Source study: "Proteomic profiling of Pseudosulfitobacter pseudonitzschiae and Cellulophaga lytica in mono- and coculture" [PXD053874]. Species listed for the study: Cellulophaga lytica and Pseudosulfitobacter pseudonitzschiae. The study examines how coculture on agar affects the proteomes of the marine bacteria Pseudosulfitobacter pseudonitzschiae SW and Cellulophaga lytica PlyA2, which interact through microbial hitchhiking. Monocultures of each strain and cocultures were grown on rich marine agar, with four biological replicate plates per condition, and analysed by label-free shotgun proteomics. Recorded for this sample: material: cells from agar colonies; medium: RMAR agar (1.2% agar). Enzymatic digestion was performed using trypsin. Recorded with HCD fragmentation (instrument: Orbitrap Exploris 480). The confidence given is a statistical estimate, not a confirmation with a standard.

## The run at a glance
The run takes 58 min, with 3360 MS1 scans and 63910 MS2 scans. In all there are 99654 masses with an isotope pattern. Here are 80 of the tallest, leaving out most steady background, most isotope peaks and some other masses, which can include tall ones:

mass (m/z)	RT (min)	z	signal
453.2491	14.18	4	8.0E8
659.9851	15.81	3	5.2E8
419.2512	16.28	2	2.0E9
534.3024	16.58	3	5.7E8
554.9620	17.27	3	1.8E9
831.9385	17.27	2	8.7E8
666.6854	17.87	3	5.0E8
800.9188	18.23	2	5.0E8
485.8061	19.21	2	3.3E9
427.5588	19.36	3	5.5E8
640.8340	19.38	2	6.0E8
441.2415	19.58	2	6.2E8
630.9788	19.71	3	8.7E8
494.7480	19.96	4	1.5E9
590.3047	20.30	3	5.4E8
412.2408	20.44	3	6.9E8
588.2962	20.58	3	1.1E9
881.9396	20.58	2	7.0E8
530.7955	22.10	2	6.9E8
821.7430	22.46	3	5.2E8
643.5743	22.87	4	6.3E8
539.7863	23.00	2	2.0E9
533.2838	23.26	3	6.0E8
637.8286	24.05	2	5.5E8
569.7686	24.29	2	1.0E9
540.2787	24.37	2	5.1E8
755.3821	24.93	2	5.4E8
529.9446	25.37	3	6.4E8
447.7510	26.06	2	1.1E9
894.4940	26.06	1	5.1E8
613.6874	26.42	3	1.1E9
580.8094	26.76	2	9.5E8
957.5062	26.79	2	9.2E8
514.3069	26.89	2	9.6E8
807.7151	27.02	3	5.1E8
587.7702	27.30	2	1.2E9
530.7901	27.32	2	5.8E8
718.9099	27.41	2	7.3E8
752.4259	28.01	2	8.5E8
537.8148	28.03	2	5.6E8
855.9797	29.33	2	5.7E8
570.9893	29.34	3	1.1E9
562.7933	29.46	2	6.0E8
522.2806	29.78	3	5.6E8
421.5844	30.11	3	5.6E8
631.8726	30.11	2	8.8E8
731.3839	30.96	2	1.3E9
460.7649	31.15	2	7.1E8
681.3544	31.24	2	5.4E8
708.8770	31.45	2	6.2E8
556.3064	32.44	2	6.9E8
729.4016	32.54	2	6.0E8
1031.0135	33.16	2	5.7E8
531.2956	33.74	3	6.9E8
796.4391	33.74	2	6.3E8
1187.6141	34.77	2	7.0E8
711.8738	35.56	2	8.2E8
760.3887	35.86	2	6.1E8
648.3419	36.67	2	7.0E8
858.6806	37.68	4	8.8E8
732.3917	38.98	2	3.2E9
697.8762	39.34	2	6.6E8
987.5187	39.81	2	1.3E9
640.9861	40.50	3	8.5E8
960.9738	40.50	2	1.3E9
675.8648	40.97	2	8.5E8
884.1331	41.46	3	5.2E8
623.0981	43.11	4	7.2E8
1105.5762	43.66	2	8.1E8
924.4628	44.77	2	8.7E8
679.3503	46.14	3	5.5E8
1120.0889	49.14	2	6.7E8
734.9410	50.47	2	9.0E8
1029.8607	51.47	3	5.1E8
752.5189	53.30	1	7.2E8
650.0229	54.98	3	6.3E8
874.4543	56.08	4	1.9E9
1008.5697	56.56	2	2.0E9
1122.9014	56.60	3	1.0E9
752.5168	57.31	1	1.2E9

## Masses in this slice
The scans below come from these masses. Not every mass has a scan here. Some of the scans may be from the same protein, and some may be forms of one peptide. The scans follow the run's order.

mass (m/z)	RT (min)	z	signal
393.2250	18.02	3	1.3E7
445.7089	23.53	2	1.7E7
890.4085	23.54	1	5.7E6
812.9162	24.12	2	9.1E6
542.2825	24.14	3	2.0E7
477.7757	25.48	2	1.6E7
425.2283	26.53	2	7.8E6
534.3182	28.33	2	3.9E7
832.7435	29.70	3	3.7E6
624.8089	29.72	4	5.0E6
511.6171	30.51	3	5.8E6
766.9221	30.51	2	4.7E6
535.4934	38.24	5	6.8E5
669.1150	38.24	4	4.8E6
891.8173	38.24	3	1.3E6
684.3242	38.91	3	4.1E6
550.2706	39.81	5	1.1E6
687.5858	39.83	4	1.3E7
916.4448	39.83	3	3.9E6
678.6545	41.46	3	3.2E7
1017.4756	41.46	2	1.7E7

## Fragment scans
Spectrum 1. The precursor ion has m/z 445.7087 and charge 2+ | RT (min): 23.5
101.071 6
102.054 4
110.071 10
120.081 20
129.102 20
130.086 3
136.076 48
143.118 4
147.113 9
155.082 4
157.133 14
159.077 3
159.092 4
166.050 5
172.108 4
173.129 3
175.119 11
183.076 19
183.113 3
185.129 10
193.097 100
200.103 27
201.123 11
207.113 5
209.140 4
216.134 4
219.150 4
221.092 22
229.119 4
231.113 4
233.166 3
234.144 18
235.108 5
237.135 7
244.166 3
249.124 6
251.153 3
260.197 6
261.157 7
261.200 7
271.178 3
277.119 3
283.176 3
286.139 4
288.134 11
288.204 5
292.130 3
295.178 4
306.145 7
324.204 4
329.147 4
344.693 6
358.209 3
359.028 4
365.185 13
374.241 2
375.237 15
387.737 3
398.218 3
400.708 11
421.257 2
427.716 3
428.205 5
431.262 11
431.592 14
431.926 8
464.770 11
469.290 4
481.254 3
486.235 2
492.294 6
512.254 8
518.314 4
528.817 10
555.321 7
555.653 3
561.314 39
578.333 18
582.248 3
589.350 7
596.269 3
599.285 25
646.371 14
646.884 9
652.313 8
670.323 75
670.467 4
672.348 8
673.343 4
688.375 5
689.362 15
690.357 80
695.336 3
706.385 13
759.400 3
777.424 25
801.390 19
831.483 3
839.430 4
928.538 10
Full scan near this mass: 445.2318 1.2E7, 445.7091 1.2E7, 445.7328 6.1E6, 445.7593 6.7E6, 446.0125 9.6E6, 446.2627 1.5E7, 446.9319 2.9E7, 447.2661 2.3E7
Interpreted peaks: 147.113 = y1 | 234.144 = y2 | 365.185 = y3 | 512.254 = y4 | 599.285 = y5 | 670.323 = y6 | 221.092 = b2 | 292.130 = b3 | 129.102 = y1-H2O | 130.086 = y1-NH3 | 216.134 = y2-H2O | 652.313 = y6-H2O | 193.097 = a2 | 288.134 = ASF-H2O internal | 306.145 = ASF internal | 120.081 = imm F | 136.076 = imm Y
Candidates:
#1 GYASFMSK (secure)
Source protein: Cytochrome c assembly protein (Celly_3147, F0RE09)

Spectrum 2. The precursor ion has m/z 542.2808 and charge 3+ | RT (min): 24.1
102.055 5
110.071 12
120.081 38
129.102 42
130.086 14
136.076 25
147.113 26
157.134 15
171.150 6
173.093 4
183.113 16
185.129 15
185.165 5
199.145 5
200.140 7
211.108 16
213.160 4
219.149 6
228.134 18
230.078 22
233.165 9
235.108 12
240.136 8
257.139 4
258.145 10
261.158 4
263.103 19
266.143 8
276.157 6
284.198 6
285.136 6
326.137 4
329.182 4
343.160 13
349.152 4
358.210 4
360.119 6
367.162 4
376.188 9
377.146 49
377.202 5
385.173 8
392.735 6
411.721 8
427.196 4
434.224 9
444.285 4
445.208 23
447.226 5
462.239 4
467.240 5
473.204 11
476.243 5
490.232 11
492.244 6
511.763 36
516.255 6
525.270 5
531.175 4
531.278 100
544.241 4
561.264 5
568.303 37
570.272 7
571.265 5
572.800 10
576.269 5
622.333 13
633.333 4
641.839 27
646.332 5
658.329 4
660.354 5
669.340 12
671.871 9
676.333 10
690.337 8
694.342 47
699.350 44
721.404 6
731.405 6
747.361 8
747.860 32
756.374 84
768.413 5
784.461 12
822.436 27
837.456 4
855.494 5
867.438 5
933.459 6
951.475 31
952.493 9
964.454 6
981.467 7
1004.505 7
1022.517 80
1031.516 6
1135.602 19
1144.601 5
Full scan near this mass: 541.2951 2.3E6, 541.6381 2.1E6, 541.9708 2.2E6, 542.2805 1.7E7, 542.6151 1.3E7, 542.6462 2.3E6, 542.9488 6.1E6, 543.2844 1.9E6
Interpreted peaks: 147.113 = y1 | 276.157 = y2 | 377.202 = y3 | 434.224 = y4 | 531.278 = y5 | 266.143 = y5^2+ | 694.342 = y6 | 822.436 = y7 | 411.721 = y7^2+ | 951.475 = y8 | 476.243 = y8^2+ | 1022.517 = y9 | 511.763 = y9^2+ | 1135.602 = y10 | 568.303 = y10^2+ | 641.839 = y11^2+ | 699.350 = y12^2+ | 756.374 = y13^2+ | 228.134 = b2 | 343.160 = b3 | 490.232 = b4 | 129.102 = y1-H2O | 130.086 = y1-NH3 | 258.145 = y2-H2O | 257.139 = y5-H2O^2+ | 676.333 = y6-H2O | 933.459 = y8-H2O | 467.240 = y8-H2O^2+ | 1004.505 = y9-H2O | 747.361 = y13-H2O^2+ | 747.860 = y13-NH3^2+ | 211.108 = b2-NH3 | 326.137 = b3-NH3 | 473.204 = b4-NH3 | 200.140 = a2 | 157.134 = IA-CO internal | 185.129 = IA internal | 230.078 = ND internal | 233.165 = FI-CO internal | 235.108 = DF-CO internal | 261.158 = FI internal | 263.103 = DF internal | 329.182 = AEK internal | 376.188 = DFI internal | 377.146 = NDF internal | 385.173 = PGTE internal | 447.226 = DFIA internal | 492.244 = AEKY internal | 102.055 = imm E | 120.081 = imm F | 136.076 = imm Y
Candidates:
#1 LNDFIAEKYPGTEK (secure)
Source protein: Cytochrome c assembly protein (Celly_3147, F0RE09)

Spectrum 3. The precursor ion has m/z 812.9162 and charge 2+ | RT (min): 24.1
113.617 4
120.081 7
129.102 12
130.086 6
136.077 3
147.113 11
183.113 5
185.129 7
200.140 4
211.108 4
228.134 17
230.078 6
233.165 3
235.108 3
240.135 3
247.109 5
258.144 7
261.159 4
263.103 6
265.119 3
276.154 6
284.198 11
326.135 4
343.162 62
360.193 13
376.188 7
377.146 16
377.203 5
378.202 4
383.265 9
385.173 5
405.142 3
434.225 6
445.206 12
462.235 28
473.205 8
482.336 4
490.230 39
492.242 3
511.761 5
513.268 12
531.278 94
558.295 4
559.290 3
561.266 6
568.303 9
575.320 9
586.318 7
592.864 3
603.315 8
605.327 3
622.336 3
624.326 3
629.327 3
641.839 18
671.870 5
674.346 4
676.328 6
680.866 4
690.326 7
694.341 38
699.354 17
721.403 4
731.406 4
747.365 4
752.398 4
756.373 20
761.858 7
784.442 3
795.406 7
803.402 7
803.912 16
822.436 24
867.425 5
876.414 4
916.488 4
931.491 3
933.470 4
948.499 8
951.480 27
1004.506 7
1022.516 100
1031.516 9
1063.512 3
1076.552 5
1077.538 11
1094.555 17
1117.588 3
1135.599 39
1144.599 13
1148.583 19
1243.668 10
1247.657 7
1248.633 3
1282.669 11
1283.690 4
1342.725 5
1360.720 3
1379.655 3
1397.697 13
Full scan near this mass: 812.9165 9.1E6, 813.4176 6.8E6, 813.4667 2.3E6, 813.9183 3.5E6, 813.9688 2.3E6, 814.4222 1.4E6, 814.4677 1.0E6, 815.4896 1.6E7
The same neutral mass as scan 2, in a different charge state and at about the same time. The peaks in common include scan 2's y8, y9, y9^2+, y10, y10^2+, y11^2+, y12^2+ and y13^2+.
Interpreted peaks: 147.113 = y1 | 276.154 = y2 | 377.203 = y3 | 434.225 = y4 | 531.278 = y5 | 694.341 = y6 | 822.436 = y7 | 951.480 = y8 | 1022.516 = y9 | 511.761 = y9^2+ | 1135.599 = y10 | 568.303 = y10^2+ | 1282.669 = y11 | 641.839 = y11^2+ | 1397.697 = y12 | 699.354 = y12^2+ | 756.373 = y13^2+ | 228.134 = b2 | 343.162 = b3 | 490.230 = b4 | 603.315 = b5 | 674.346 = b6 | 803.402 = b7 | 931.491 = b8 | 1094.555 = b9 | 1248.633 = b11 | 129.102 = y1-H2O | 130.086 = y1-NH3 | 258.144 = y2-H2O | 513.268 = y5-H2O | 676.328 = y6-H2O | 933.470 = y8-H2O | 1004.506 = y9-H2O | 1117.588 = y10-H2O | 747.365 = y13-H2O^2+ | 211.108 = b2-NH3 | 326.135 = b3-NH3 | 473.205 = b4-NH3 | 1076.552 = b9-H2O | 200.140 = a2 | 462.235 = a4 | 575.320 = a5 | 803.912 = p-H2O^2+ | 185.129 = IA internal | 230.078 = ND internal | 233.165 = FI-CO internal | 235.108 = DF-CO internal | 261.159 = FI internal | 263.103 = DF internal | 376.188 = DFI internal | 377.146 = NDF internal | 385.173 = PGTE internal | 492.242 = AEKY internal | 120.081 = imm F | 136.077 = imm Y
Candidates:
#1 LNDFIAEKYPGTEK (secure)
Source protein: Cytochrome c assembly protein (Celly_3147, F0RE09)
Further peaks fit a co-eluting peptide: YTLVAESEADLKTGK (2+, m/z 812.92): 265.119 = b2 | 378.202 = b3 | 948.499 = y9 | 1077.538 = y10 | 1148.583 = y11 | 1247.657 = y12

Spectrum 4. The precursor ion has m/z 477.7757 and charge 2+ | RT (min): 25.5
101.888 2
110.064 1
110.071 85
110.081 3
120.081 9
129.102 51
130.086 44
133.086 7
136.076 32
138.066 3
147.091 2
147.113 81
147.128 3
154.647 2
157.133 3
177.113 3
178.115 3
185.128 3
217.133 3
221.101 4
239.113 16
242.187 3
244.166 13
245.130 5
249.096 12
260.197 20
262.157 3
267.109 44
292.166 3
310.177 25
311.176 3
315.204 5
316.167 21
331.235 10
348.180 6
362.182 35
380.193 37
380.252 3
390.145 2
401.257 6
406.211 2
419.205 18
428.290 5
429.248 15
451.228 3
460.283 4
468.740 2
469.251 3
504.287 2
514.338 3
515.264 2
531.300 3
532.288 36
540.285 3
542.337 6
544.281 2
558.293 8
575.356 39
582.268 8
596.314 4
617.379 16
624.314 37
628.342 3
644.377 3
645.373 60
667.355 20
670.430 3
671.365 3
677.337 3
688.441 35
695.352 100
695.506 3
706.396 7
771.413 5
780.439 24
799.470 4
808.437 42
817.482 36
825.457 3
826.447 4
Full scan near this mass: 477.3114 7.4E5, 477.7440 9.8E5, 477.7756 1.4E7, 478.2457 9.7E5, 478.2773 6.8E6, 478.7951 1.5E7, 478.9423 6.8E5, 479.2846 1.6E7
Interpreted peaks: 147.113 = y1 | 260.197 = y2 | 331.235 = y3 | 575.356 = y5 | 688.441 = y6 | 817.482 = y7 | 267.109 = b2 | 380.193 = b3 | 624.314 = b5 | 695.352 = b6 | 348.180 = b6^2+ | 808.437 = b7 | 129.102 = y1-H2O | 130.086 = y1-NH3 | 242.187 = y2-H2O | 799.470 = y7-H2O | 249.096 = b2-H2O | 362.182 = b3-H2O | 677.337 = b6-H2O | 239.113 = a2 | 667.355 = a6 | 780.439 = a7 | 157.133 = AI-CO internal | 185.128 = AI internal | 217.133 = PF-CO internal | 245.130 = PF internal | 316.167 = PFA internal | 429.248 = LPFA internal | 110.071 = imm H | 120.081 = imm F
Candidates:
#1 HELPFAIK (secure)
Source protein: Cytochrome c assembly protein (Celly_3147, F0RE09)

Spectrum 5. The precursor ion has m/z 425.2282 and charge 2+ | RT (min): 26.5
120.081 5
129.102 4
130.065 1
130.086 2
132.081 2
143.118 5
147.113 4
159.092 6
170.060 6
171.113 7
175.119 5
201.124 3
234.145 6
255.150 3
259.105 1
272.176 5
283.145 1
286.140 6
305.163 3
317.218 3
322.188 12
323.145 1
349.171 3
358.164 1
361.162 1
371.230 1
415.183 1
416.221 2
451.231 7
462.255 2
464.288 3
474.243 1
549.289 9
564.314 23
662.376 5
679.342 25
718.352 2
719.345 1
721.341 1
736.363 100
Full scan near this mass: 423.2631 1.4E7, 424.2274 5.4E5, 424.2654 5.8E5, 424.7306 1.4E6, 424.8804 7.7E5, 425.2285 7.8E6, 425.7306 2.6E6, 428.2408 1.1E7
Interpreted peaks: 175.119 = y1 | 322.188 = y2 | 451.231 = y3 | 564.314 = y4 | 679.342 = y5 | 736.363 = y6 | 171.113 = b2 | 286.140 = b3 | 305.163 = y2-NH3 | 718.352 = y6-H2O | 143.118 = a2 | 416.221 = p-H2O^2+ | 358.164 = DLE internal | 415.183 = GDLE internal | 120.081 = imm F
Candidates:
#1 IGDLEFR (secure)
Source protein: Cytochrome c assembly protein (Celly_3147, F0RE09)

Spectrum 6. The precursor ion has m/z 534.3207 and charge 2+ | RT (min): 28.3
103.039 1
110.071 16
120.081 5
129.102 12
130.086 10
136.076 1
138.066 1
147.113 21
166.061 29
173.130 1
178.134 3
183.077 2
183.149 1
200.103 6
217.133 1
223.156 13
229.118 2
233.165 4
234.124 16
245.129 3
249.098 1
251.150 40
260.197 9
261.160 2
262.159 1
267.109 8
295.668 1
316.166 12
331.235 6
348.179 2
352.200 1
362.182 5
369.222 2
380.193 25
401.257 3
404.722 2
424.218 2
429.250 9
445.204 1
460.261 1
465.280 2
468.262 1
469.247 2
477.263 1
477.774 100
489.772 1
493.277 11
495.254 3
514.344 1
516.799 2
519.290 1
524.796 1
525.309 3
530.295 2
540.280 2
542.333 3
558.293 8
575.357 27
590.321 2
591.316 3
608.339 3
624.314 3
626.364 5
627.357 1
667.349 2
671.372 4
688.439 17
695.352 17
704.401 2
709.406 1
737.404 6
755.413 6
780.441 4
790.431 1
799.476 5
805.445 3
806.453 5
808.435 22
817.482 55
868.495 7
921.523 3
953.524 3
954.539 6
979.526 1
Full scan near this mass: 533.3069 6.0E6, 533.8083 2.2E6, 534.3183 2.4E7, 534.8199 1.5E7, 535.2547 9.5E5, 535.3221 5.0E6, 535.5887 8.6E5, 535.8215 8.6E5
Against scan 4, the neutral mass is about 113.09 Da heavier. Recurring here: that scan's y1, y2, y3, y5, y6 and y7. Moved by the same mass, divided by the ion's charge: scan 4's b2 to 380.193 (b3 here), b3 to 493.277 (b4 here), b5 to 737.404 (b6 here), b6 to 808.435 (b7 here), b6^2+ to 404.722 (b7^2+ here).
Interpreted peaks: 147.113 = y1 | 260.197 = y2 | 331.235 = y3 | 575.357 = y5 | 688.439 = y6 | 817.482 = y7 | 954.539 = y8 | 477.774 = y8^2+ | 251.150 = b2 | 380.193 = b3 | 493.277 = b4 | 295.668 = b5^2+ | 737.404 = b6 | 808.435 = b7 | 404.722 = b7^2+ | 921.523 = b8 | 129.102 = y1-H2O | 130.086 = y1-NH3 | 799.476 = y7-H2O | 362.182 = b3-H2O | 790.431 = b7-H2O | 223.156 = a2 | 352.200 = a3 | 465.280 = a4 | 709.406 = a6 | 780.441 = a7 | 525.309 = p-H2O^2+ | 217.133 = PF-CO internal | 245.129 = PF internal | 249.098 = HE-H2O internal | 267.109 = HE internal | 316.166 = PFA internal | 429.250 = LPFA internal | 110.071 = imm H | 120.081 = imm F
Candidates:
#1 IHELPFAIK (probable)
Source protein: Cytochrome c assembly protein (Celly_3147, F0RE09)
Further peaks fit a co-eluting peptide: AQLFIAGGYK (2+, m/z 534.30): 200.103 = b2 | 424.218 = y4 | 495.254 = y5 | 608.339 = y6 | 755.413 = y7 | 868.495 = y8

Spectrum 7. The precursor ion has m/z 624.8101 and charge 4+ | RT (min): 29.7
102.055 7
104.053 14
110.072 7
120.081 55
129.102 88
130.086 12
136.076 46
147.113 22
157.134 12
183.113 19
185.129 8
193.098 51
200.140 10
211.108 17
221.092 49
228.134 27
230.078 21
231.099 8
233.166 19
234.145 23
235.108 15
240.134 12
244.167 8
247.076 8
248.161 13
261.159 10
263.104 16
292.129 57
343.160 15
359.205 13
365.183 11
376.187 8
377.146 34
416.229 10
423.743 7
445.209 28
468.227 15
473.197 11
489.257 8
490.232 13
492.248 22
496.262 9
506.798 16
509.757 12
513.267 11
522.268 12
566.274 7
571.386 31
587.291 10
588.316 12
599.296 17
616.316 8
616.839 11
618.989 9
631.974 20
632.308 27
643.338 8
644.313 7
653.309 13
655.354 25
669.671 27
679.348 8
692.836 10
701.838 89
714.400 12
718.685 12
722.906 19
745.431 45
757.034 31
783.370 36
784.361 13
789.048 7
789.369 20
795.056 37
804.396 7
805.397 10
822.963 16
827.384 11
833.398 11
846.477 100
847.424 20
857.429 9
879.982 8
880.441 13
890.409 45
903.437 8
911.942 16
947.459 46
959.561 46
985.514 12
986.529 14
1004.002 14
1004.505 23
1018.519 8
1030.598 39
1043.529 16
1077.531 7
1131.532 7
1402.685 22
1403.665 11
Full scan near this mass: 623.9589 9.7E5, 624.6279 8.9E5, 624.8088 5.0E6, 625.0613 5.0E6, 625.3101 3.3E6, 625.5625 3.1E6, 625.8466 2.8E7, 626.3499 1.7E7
Against scan 2, this peptide measures about 871.39 Da heavier. The peaks in common include scan 2's b2, b3, b4 and y1. Shifted by that mass, divided by the ion's charge: that scan's y5 to 1402.685 (y13 here), y5^2+ to 701.838 (y13^2+ here), y7^2+ to 847.424 (y15^2+ here), y8^2+ to 911.942 (y16^2+ here), y9^2+ to 947.459 (y17^2+ here).
Interpreted peaks: 147.113 = y1 | 234.145 = y2 | 365.183 = y3 | 599.296 = y5 | 833.398 = y7 | 890.409 = y8 | 1018.519 = y9 | 509.757 = y9^2+ | 653.309 = y12^2+ | 1402.685 = y13 | 701.838 = y13^2+ | 468.227 = y13^3+ | 783.370 = y14^2+ | 847.424 = y15^2+ | 911.942 = y16^2+ | 947.459 = y17^2+ | 631.974 = y17^3+ | 1004.002 = y18^2+ | 669.671 = y18^3+ | 1077.531 = y19^2+ | 718.685 = y19^3+ | 757.034 = y20^3+ | 795.056 = y21^3+ | 228.134 = b2 | 343.160 = b3 | 490.232 = b4 | 129.102 = y1-H2O | 130.086 = y1-NH3 | 644.313 = y12-H2O^2+ | 692.836 = y13-H2O^2+ | 903.437 = y16-NH3^2+ | 211.108 = b2-NH3 | 473.197 = b4-NH3 | 587.291 = b10-H2O^2+ | 200.140 = a2 | 157.134 = IA-CO internal | 185.129 = IA internal | 193.098 = GY-CO internal | 221.092 = GY internal | 230.078 = ND internal | 231.099 = TE internal | 233.166 = FI-CO internal | 235.108 = YA internal | 261.159 = FI internal | 263.104 = DF internal | 292.129 = GYA internal | 376.187 = DFI internal | 377.146 = NDF internal | 492.248 = AEKY internal | 513.267 = PGTEK internal | 102.055 = imm E | 104.053 = imm M | 120.081 = imm F | 136.076 = imm Y | 632.308 = y17^3+ iso1 | 1004.505 = y18^2+ iso1
Candidates:
#1 LNDFIAEKYPGTEKGYASFMSK (secure)
Source protein: Cytochrome c assembly protein (Celly_3147, F0RE09)

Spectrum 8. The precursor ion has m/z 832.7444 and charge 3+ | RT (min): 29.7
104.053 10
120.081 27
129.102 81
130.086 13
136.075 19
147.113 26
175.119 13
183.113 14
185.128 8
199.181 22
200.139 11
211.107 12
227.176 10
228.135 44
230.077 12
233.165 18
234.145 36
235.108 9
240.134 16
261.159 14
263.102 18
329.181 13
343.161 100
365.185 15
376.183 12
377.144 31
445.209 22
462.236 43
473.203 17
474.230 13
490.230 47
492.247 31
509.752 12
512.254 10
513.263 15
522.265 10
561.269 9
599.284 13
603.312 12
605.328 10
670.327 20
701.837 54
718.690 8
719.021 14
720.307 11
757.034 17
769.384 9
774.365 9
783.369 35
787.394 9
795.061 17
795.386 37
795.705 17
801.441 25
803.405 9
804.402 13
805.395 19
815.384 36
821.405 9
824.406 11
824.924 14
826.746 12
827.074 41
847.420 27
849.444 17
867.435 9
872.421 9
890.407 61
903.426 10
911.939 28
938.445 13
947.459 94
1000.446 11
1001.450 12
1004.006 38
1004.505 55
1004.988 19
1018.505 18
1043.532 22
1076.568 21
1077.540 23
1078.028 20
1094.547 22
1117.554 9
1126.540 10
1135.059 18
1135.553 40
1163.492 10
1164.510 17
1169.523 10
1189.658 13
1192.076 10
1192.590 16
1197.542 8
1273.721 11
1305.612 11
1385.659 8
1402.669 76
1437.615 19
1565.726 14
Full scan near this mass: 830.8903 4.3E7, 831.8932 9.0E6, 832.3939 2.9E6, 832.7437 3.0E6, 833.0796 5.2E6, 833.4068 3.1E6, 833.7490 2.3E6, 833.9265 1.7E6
The same neutral mass as scan 7, at another charge and at about the same time. Recurring here: that scan's y14^2+, y15^2+, y16^2+, y17^2+, y18^2+, y19^2+, y19^3+ and y20^3+.
Interpreted peaks: 147.113 = y1 | 234.145 = y2 | 365.185 = y3 | 512.254 = y4 | 599.284 = y5 | 670.327 = y6 | 890.407 = y8 | 1018.505 = y9 | 509.752 = y9^2+ | 1305.612 = y12 | 1402.669 = y13 | 701.837 = y13^2+ | 1565.726 = y14 | 783.369 = y14^2+ | 847.420 = y15^2+ | 911.939 = y16^2+ | 947.459 = y17^2+ | 1004.006 = y18^2+ | 1077.540 = y19^2+ | 718.690 = y19^3+ | 1135.059 = y20^2+ | 757.034 = y20^3+ | 1192.076 = y21^2+ | 228.135 = b2 | 343.161 = b3 | 490.230 = b4 | 603.312 = b5 | 803.405 = b7 | 1094.547 = b9 | 129.102 = y1-H2O | 130.086 = y1-NH3 | 815.384 = y7-H2O | 1385.659 = y13-NH3 | 774.365 = y14-H2O^2+ | 903.426 = y16-NH3^2+ | 938.445 = y17-H2O^2+ | 1126.540 = y20-NH3^2+ | 211.107 = b2-NH3 | 473.203 = b4-NH3 | 795.386 = b14-NH3^2+ | 200.139 = a2 | 462.236 = a4 | 826.746 = p-H2O^3+ | 827.074 = p-NH3^3+ | 185.128 = IA internal | 230.077 = ND internal | 233.165 = FI-CO internal | 235.108 = YA internal | 261.159 = FI internal | 263.102 = DF internal | 329.181 = AEK internal | 377.144 = NDF internal | 492.247 = AEKY internal | 513.263 = PGTEK internal | 104.053 = imm M | 120.081 = imm F | 136.075 = imm Y | 719.021 = y19^3+ iso1 | 1004.505 = y18^2+ iso1 | 1135.553 = y20^2+ iso1
Candidates:
#1 LNDFIAEKYPGTEKGYASFMSK (secure)
Source protein: Cytochrome c assembly protein (Celly_3147, F0RE09)

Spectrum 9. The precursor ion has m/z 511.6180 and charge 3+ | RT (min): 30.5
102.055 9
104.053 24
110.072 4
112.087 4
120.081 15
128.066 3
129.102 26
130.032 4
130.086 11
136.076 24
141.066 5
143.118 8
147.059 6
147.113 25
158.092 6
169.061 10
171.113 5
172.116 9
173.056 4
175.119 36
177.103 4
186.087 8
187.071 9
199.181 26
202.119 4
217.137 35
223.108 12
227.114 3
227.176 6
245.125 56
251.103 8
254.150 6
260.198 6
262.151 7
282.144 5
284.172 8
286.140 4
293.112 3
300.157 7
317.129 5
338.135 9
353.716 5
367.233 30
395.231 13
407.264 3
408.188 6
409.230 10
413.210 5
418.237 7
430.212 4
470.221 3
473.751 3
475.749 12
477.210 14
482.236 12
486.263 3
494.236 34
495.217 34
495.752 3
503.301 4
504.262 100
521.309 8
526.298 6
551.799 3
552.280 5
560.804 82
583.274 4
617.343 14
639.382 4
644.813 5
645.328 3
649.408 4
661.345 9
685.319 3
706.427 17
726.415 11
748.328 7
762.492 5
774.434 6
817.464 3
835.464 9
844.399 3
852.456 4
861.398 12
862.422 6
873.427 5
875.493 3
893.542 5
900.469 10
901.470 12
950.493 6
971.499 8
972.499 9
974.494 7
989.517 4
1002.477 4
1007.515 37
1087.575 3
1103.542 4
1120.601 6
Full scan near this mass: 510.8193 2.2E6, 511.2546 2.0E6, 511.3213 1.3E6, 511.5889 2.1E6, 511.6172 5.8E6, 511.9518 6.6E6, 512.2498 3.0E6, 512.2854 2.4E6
Interpreted peaks: 147.113 = y1 | 260.198 = y2 | 407.264 = y3 | 521.309 = y4 | 649.408 = y5 | 706.427 = y6 | 353.716 = y6^2+ | 835.464 = y7 | 418.237 = y7^2+ | 950.493 = y8 | 475.749 = y8^2+ | 1007.515 = y9 | 504.262 = y9^2+ | 1120.601 = y10 | 560.804 = y10^2+ | 617.343 = y11^2+ | 187.071 = b2 | 300.157 = b3 | 129.102 = y1-H2O | 130.086 = y1-NH3 | 503.301 = y4-H2O | 817.464 = y7-H2O | 409.230 = y7-H2O^2+ | 989.517 = y9-H2O | 495.752 = y9-NH3^2+ | 551.799 = y10-H2O^2+ | 169.061 = b2-H2O | 282.144 = b3-H2O | 395.231 = b4-H2O | 102.055 = a1 | 286.140 = IGD internal | 120.081 = imm F
Candidates:
#1 EGLIIGDEGKNFLK (secure)
Source protein: Cytochrome c assembly protein (Celly_3147, F0RE09)

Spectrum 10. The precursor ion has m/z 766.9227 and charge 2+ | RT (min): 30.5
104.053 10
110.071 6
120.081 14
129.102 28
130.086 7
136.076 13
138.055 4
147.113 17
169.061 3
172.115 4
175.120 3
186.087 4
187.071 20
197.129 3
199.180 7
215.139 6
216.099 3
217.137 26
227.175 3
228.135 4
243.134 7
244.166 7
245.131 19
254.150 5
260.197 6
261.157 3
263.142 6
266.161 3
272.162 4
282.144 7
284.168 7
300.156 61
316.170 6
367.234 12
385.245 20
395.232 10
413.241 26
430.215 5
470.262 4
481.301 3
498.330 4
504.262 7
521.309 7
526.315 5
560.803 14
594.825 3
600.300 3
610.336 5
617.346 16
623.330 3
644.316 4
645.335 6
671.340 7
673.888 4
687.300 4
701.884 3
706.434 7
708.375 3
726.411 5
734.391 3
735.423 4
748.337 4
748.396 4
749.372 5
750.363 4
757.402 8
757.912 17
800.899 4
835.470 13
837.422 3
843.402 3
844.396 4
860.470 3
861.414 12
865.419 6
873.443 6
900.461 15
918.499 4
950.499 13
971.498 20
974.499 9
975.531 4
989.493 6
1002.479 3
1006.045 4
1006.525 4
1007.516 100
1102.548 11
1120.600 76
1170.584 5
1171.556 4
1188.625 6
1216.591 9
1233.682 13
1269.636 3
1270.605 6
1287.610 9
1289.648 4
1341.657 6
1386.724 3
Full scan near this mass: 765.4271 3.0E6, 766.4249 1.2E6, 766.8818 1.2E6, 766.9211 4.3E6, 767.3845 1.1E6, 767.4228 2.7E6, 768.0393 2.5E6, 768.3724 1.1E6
The same neutral mass as scan 9, at another charge and at about the same time. The peaks in common include that scan's y4, y7, y8, y9, y9^2+, y10, y10^2+ and y11^2+.
Interpreted peaks: 147.113 = y1 | 260.197 = y2 | 521.309 = y4 | 835.470 = y7 | 950.499 = y8 | 1007.516 = y9 | 504.262 = y9^2+ | 1120.600 = y10 | 560.803 = y10^2+ | 1233.682 = y11 | 617.346 = y11^2+ | 673.888 = y12^2+ | 187.071 = b2 | 300.156 = b3 | 413.241 = b4 | 1386.724 = b13 | 129.102 = y1-H2O | 130.086 = y1-NH3 | 169.061 = b2-H2O | 282.144 = b3-H2O | 395.232 = b4-H2O | 272.162 = a3 | 385.245 = a4 | 757.912 = p-H2O^2+ | 199.180 = LI-CO internal | 227.175 = LI internal | 120.081 = imm F
Candidates:
#1 EGLIIGDEGKNFLK (secure)
Source protein: Cytochrome c assembly protein (Celly_3147, F0RE09)

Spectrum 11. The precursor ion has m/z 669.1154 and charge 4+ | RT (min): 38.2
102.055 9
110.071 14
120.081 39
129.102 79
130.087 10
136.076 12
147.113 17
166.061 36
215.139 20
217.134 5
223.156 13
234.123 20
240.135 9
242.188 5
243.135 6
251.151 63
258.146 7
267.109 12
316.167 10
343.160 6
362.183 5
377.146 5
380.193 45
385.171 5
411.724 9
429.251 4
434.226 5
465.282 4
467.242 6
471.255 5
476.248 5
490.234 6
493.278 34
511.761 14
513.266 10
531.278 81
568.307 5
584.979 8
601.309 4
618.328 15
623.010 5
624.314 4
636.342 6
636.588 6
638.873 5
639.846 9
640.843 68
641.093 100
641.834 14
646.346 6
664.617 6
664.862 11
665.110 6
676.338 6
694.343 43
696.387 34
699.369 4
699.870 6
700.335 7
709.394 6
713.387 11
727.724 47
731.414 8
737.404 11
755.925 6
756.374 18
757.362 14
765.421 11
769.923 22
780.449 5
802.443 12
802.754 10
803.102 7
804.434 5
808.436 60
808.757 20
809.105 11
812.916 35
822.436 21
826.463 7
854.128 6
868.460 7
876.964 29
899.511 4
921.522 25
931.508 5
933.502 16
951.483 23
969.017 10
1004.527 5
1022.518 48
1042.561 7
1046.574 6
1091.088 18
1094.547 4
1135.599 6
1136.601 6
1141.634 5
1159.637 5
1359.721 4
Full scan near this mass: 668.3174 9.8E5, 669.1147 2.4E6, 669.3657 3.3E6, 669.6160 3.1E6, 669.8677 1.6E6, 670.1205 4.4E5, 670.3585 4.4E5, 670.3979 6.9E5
Compared with scan 2, the neutral mass is about 1048.61 Da heavier. Recurring here: scan 2's y8, y8^2+, y9, y9^2+, y10, y10^2+, y11^2+ and y13^2+.
Interpreted peaks: 147.113 = y1 | 434.226 = y4 | 531.278 = y5 | 694.343 = y6 | 822.436 = y7 | 411.724 = y7^2+ | 951.483 = y8 | 476.248 = y8^2+ | 1022.518 = y9 | 511.761 = y9^2+ | 1135.599 = y10 | 568.307 = y10^2+ | 641.834 = y11^2+ | 756.374 = y13^2+ | 812.916 = y14^2+ | 876.964 = y15^2+ | 584.979 = y15^3+ | 933.502 = y16^2+ | 969.017 = y17^2+ | 646.346 = y17^3+ | 1042.561 = y18^2+ | 1091.088 = y19^2+ | 727.724 = y19^3+ | 765.421 = y20^3+ | 854.128 = y22^3+ | 640.843 = y22^4+ | 251.151 = b2 | 380.193 = b3 | 493.278 = b4 | 737.404 = b6 | 808.436 = b7 | 921.522 = b8 | 638.873 = b11^2+ | 696.387 = b12^2+ | 769.923 = b13^2+ | 826.463 = b14^2+ | 129.102 = y1-H2O | 130.087 = y1-NH3 | 258.146 = y2-H2O | 513.266 = y5-H2O | 676.338 = y6-H2O | 804.434 = y7-H2O | 467.242 = y8-H2O^2+ | 868.460 = y15-NH3^2+ | 362.183 = b3-H2O | 223.156 = a2 | 465.282 = a4 | 664.617 = p-H2O^4+ | 664.862 = p-NH3^4+ | 215.139 = EL-CO internal | 242.188 = IK internal | 243.135 = EL internal | 267.109 = HE internal | 316.167 = PFA internal | 343.160 = LND internal | 377.146 = NDF internal | 385.171 = PGTE internal | 429.251 = LPFA internal | 471.255 = KLND internal | 490.234 = LNDF internal | 102.055 = imm E | 110.071 = imm H | 120.081 = imm F | 136.076 = imm Y | 641.093 = y22^4+ iso1 | 665.110 = p-NH3^4+ iso1 | 1136.601 = y10 iso1
Candidates:
#1 IHELPFAIKLNDFIAEKYPGTEK (secure)
Source protein: Cytochrome c assembly protein (Celly_3147, F0RE09)

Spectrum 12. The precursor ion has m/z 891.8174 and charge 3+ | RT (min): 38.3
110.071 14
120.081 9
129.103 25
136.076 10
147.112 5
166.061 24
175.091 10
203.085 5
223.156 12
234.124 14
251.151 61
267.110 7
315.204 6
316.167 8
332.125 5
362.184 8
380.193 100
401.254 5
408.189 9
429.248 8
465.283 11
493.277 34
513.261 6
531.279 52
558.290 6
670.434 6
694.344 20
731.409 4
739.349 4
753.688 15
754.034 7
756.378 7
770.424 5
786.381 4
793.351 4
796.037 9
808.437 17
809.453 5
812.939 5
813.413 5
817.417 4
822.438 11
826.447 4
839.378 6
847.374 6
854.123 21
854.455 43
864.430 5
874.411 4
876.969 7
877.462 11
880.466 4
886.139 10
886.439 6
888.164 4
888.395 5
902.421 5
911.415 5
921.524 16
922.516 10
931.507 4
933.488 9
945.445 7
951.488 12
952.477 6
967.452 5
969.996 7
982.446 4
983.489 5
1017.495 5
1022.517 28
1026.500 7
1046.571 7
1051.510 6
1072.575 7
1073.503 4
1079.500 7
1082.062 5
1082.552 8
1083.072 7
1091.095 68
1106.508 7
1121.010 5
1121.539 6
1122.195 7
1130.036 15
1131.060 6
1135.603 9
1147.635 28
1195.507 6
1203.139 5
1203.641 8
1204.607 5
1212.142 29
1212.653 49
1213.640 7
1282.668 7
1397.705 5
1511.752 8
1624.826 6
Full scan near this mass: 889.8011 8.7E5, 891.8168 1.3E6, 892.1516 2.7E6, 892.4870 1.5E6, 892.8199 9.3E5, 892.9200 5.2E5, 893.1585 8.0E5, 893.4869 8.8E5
Same neutral mass as scan 11, in a different charge state and at about the same time. Shared peaks include that scan's y8, y9, y10, y13^2+, y15^2+, y16^2+, y19^2+ and y22^3+.
Interpreted peaks: 147.112 = y1 | 531.279 = y5 | 694.344 = y6 | 822.438 = y7 | 951.488 = y8 | 1022.517 = y9 | 1135.603 = y10 | 1282.668 = y11 | 1397.705 = y12 | 1511.752 = y13 | 756.378 = y13^2+ | 1624.826 = y14 | 876.969 = y15^2+ | 933.488 = y16^2+ | 1091.095 = y19^2+ | 1147.635 = y20^2+ | 1212.142 = y21^2+ | 854.123 = y22^3+ | 251.151 = b2 | 380.193 = b3 | 493.277 = b4 | 808.437 = b7 | 921.524 = b8 | 129.103 = y1-H2O | 513.261 = y5-H2O | 1082.062 = y19-H2O^2+ | 1082.552 = y19-NH3^2+ | 1203.139 = y21-H2O^2+ | 1203.641 = y21-NH3^2+ | 362.184 = b3-H2O | 223.156 = a2 | 465.283 = a4 | 886.139 = p-NH3^3+ | 267.110 = HE internal | 316.167 = PFA internal | 429.248 = LPFA internal | 670.434 = PFAIKL internal | 110.071 = imm H | 120.081 = imm F | 136.076 = imm Y | 854.455 = y22^3+ iso1 | 1212.653 = y21^2+ iso1
Candidates:
#1 IHELPFAIKLNDFIAEKYPGTEK (secure)
Source protein: Cytochrome c assembly protein (Celly_3147, F0RE09)

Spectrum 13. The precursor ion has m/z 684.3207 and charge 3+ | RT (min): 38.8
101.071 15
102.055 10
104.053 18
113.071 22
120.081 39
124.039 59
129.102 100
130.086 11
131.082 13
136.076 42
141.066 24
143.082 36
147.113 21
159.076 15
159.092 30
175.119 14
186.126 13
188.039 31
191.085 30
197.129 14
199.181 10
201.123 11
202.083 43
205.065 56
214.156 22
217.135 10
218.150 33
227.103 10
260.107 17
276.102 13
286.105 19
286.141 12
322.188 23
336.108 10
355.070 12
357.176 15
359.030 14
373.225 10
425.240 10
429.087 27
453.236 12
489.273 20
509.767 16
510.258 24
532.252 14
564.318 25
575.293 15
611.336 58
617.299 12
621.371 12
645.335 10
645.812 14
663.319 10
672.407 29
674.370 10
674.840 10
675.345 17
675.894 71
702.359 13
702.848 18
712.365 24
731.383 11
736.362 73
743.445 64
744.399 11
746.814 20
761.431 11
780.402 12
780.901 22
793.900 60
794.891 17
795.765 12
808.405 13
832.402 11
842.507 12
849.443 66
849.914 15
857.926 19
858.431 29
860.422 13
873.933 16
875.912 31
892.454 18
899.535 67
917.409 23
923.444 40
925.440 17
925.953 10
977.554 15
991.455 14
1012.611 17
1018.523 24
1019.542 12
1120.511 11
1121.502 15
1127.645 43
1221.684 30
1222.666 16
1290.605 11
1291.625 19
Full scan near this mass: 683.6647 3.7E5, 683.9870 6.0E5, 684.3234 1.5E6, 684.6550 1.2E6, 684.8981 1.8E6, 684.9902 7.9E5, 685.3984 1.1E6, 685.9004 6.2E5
Interpreted peaks: 175.119 = y1 | 322.188 = y2 | 564.318 = y4 | 736.362 = y6 | 849.443 = y7 | 977.554 = y8 | 489.273 = y8^2+ | 1221.684 = y10 | 611.336 = y10^2+ | 712.365 = y12^2+ | 793.900 = y13^2+ | 857.926 = y14^2+ | 923.444 = y15^2+ | 205.065 = b2 | 336.108 = b3 | 141.066 = b2-CH4SO | 286.141 = IGD internal | 373.225 = PFK internal | 101.071 = imm Q | 102.055 = imm E | 104.053 = imm M | 120.081 = imm F | 136.076 = imm Y | 858.431 = y14^2+ iso1
Candidates:
#1 GM[Oxidation]MQYSDPFKIGDLEFR selected as M+1 (secure)
Source protein: Cytochrome c assembly protein (Celly_3147, F0RE09)

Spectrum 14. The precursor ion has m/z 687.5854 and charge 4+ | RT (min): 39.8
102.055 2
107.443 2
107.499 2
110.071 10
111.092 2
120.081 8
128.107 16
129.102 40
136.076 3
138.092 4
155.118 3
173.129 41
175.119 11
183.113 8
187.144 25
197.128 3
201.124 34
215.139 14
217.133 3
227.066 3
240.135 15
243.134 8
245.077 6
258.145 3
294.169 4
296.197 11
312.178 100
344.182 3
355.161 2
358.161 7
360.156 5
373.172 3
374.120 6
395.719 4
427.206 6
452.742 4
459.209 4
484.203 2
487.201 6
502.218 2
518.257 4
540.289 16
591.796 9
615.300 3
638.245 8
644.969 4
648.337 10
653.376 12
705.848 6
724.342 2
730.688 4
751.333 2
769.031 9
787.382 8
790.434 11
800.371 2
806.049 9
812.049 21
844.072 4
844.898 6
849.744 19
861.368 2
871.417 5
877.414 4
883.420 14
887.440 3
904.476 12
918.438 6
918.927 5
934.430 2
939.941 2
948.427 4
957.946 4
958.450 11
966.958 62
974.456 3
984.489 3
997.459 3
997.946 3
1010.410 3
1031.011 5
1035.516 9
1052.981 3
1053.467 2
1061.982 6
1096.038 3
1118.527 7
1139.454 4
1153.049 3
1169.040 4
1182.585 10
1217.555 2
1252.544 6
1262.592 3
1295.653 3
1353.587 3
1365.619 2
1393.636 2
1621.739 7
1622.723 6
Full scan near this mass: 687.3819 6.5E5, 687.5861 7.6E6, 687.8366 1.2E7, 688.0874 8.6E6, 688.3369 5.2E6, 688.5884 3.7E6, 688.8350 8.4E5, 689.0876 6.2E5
Interpreted peaks: 175.119 = y1 | 312.178 = y2 | 427.206 = y3 | 540.289 = y4 | 653.376 = y5 | 790.434 = y6 | 395.719 = y6^2+ | 904.476 = y7 | 452.742 = y7^2+ | 1035.516 = y8 | 518.257 = y8^2+ | 1182.585 = y9 | 591.796 = y9^2+ | 648.337 = y10^2+ | 705.848 = y11^2+ | 787.382 = y12^2+ | 844.898 = y13^2+ | 918.438 = y14^2+ | 966.958 = y15^2+ | 644.969 = y15^3+ | 1031.011 = y16^2+ | 730.688 = y17^3+ | 1153.049 = y18^2+ | 769.031 = y18^3+ | 1217.555 = y19^2+ | 812.049 = y19^3+ | 849.744 = y20^3+ | 883.420 = y21^3+ | 201.124 = b2 | 294.169 = y2-H2O | 887.440 = y7-NH3 | 957.946 = y15-H2O^2+ | 958.450 = y15-NH3^2+ | 183.113 = b2-H2O | 296.197 = b3-H2O | 173.129 = a2 | 187.144 = TI-CO internal | 197.128 = TI-H2O internal | 215.139 = TI internal | 227.066 = ED-H2O internal | 240.135 = EK-H2O internal | 243.134 = IE internal | 245.077 = ED internal | 258.145 = EK internal | 344.182 = TIE internal | 355.161 = DEK-H2O internal | 358.161 = IED internal | 360.156 = PFD internal | 373.172 = DEK internal | 374.120 = EDE internal | 459.209 = TIED internal | 487.201 = IEDE internal | 502.218 = EDEK internal | 638.245 = PFDYD internal | 751.333 = PFDYDI internal | 102.055 = imm E | 110.071 = imm H | 120.081 = imm F | 136.076 = imm Y
Candidates:
#1 VTIEDEKPFDYDIFMNHILDHR (secure)
Source protein: Cytochrome c assembly protein (Celly_3147, F0RE09)

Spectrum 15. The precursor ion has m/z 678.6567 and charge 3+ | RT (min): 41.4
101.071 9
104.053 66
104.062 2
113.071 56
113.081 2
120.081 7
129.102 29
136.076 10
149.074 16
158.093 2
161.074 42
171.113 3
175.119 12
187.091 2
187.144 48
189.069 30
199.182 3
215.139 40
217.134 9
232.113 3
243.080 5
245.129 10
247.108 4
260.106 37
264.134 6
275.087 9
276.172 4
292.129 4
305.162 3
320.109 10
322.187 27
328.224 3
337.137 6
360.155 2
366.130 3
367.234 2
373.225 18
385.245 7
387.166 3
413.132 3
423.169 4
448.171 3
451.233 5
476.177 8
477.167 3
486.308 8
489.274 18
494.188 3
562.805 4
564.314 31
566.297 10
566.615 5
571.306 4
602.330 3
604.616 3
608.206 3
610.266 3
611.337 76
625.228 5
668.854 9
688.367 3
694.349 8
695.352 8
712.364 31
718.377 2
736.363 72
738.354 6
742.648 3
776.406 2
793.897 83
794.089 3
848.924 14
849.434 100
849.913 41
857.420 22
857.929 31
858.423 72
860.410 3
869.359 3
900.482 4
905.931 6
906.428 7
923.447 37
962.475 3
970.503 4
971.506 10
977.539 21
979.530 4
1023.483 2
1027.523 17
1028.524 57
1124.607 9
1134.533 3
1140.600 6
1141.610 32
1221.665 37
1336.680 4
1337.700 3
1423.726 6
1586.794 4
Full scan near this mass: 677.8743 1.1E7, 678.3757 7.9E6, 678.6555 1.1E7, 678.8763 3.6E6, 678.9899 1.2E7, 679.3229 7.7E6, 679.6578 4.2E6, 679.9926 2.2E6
Relative to scan 5, the neutral mass is about 1184.51 Da heavier. Shared peaks include scan 5's y1, y2, y3, y4 and y6.
Interpreted peaks: 175.119 = y1 | 322.187 = y2 | 451.233 = y3 | 564.314 = y4 | 736.363 = y6 | 977.539 = y8 | 489.274 = y8^2+ | 1124.607 = y9 | 562.805 = y9^2+ | 1221.665 = y10 | 611.337 = y10^2+ | 1336.680 = y11 | 668.854 = y11^2+ | 1423.726 = y12 | 712.364 = y12^2+ | 1586.794 = y13 | 793.897 = y13^2+ | 857.929 = y14^2+ | 923.447 = y15^2+ | 189.069 = b2 | 320.109 = b3 | 448.171 = b4 | 158.093 = y1-NH3 | 305.162 = y2-NH3 | 602.330 = y10-H2O^2+ | 848.924 = y14-H2O^2+ | 161.074 = a2 | 171.113 = IG internal | 217.134 = PF-CO internal | 232.113 = MQ-CO internal | 245.129 = PF internal | 260.106 = MQ internal | 264.134 = QY-CO internal | 276.172 = FK internal | 292.129 = QY internal | 360.155 = DPF internal | 366.130 = YSD internal | 373.225 = PFK internal | 423.169 = MQY internal | 486.308 = PFKI internal | 494.188 = QYSD internal | 101.071 = imm Q | 104.053 = imm M | 120.081 = imm F | 136.076 = imm Y
Candidates:
#1 GMMQYSDPFKIGDLEFR (secure)
Source protein: Cytochrome c assembly protein (Celly_3147, F0RE09)

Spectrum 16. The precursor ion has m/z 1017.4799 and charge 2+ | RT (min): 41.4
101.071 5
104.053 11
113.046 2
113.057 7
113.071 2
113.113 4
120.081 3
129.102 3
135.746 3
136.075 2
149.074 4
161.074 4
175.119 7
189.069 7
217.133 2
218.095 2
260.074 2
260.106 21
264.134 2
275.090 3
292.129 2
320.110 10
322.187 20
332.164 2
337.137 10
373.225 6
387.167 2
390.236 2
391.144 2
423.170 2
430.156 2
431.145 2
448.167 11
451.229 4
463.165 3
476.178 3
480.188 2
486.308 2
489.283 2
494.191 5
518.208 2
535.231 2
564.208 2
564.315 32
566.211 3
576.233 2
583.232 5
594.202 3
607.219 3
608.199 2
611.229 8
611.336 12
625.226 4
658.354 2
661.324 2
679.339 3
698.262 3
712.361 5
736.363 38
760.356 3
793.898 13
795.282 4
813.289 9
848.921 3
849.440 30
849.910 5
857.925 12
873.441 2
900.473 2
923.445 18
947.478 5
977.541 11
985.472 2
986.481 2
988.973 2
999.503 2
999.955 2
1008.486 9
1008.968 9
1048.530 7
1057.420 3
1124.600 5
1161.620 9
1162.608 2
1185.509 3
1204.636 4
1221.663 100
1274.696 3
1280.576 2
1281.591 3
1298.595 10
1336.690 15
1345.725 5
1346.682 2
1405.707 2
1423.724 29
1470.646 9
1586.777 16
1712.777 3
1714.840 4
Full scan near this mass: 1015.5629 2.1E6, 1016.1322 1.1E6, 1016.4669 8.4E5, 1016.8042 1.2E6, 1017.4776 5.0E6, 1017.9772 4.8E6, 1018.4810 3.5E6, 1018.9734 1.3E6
The same neutral mass as scan 15, in a different charge state and at about the same time. Recurring here: scan 15's y10^2+, y11, y12, y12^2+, y13, y13^2+, y14^2+ and y15^2+.
Interpreted peaks: 175.119 = y1 | 322.187 = y2 | 451.229 = y3 | 564.315 = y4 | 679.339 = y5 | 736.363 = y6 | 849.440 = y7 | 977.541 = y8 | 1124.600 = y9 | 1221.663 = y10 | 611.336 = y10^2+ | 1336.690 = y11 | 1423.724 = y12 | 712.361 = y12^2+ | 1586.777 = y13 | 793.898 = y13^2+ | 1714.840 = y14 | 857.925 = y14^2+ | 923.445 = y15^2+ | 988.973 = y16^2+ | 189.069 = b2 | 320.110 = b3 | 448.167 = b4 | 611.229 = b5 | 698.262 = b6 | 813.289 = b7 | 1057.420 = b9 | 1185.509 = b10 | 1298.595 = b11 | 1470.646 = b13 | 1712.777 = b15 | 661.324 = y5-H2O | 1204.636 = y10-NH3 | 1405.707 = y12-H2O | 848.921 = y14-H2O^2+ | 430.156 = b4-H2O | 431.145 = b4-NH3 | 594.202 = b5-NH3 | 795.282 = b7-H2O | 1280.576 = b11-H2O | 161.074 = a2 | 1008.968 = p-NH3^2+ | 260.106 = MQ internal | 264.134 = QY-CO internal | 292.129 = QY internal | 373.225 = PFK internal | 391.144 = MMQ internal | 423.170 = MQY internal | 486.308 = PFKI internal | 494.191 = QYSD internal | 658.354 = PFKIGD internal | 101.071 = imm Q | 104.053 = imm M | 120.081 = imm F | 136.075 = imm Y
Candidates:
#1 GMMQYSDPFKIGDLEFR (secure)
Source protein: Cytochrome c assembly protein (Celly_3147, F0RE09)

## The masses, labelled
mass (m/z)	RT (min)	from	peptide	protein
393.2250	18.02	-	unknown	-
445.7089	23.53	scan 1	GYASFMSK	Cytochrome c assembly protein (F0RE09)
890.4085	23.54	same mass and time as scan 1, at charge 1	GYASFMSK	Cytochrome c assembly protein (F0RE09)
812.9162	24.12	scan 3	LNDFIAEKYPGTEK	Cytochrome c assembly protein (F0RE09)
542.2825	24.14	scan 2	LNDFIAEKYPGTEK	Cytochrome c assembly protein (F0RE09)
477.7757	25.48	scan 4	HELPFAIK	Cytochrome c assembly protein (F0RE09)
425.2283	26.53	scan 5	IGDLEFR	Cytochrome c assembly protein (F0RE09)
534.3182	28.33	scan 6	IHELPFAIK	Cytochrome c assembly protein (F0RE09)
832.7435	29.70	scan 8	LNDFIAEKYPGTEKGYASFMSK	Cytochrome c assembly protein (F0RE09)
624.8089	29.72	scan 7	LNDFIAEKYPGTEKGYASFMSK	Cytochrome c assembly protein (F0RE09)
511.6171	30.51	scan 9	EGLIIGDEGKNFLK	Cytochrome c assembly protein (F0RE09)
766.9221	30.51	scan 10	EGLIIGDEGKNFLK	Cytochrome c assembly protein (F0RE09)
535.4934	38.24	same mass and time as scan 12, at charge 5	IHELPFAIKLNDFIAEKYPGTEK	Cytochrome c assembly protein (F0RE09)
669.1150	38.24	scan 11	IHELPFAIKLNDFIAEKYPGTEK	Cytochrome c assembly protein (F0RE09)
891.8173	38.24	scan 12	IHELPFAIKLNDFIAEKYPGTEK	Cytochrome c assembly protein (F0RE09)
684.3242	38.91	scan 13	GM[Oxidation]MQYSDPFKIGDLEFR selected as M+1	Cytochrome c assembly protein (F0RE09)
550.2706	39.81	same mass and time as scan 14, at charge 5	VTIEDEKPFDYDIFMNHILDHR	Cytochrome c assembly protein (F0RE09)
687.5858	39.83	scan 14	VTIEDEKPFDYDIFMNHILDHR	Cytochrome c assembly protein (F0RE09)
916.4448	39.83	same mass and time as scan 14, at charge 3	VTIEDEKPFDYDIFMNHILDHR	Cytochrome c assembly protein (F0RE09)
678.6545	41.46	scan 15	GMMQYSDPFKIGDLEFR	Cytochrome c assembly protein (F0RE09)
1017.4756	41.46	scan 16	GMMQYSDPFKIGDLEFR	Cytochrome c assembly protein (F0RE09)

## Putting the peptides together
- Scans 1, 2, 3, 4, 5, 6, 7, 8, 9, 10, 11, 12, 13, 14, 15 and 16: 10 peptides of Cytochrome c assembly protein (Celly_3147, F0RE09). These scans cover residues 165-178, 315-331 and 338-390 of its 1051 residues.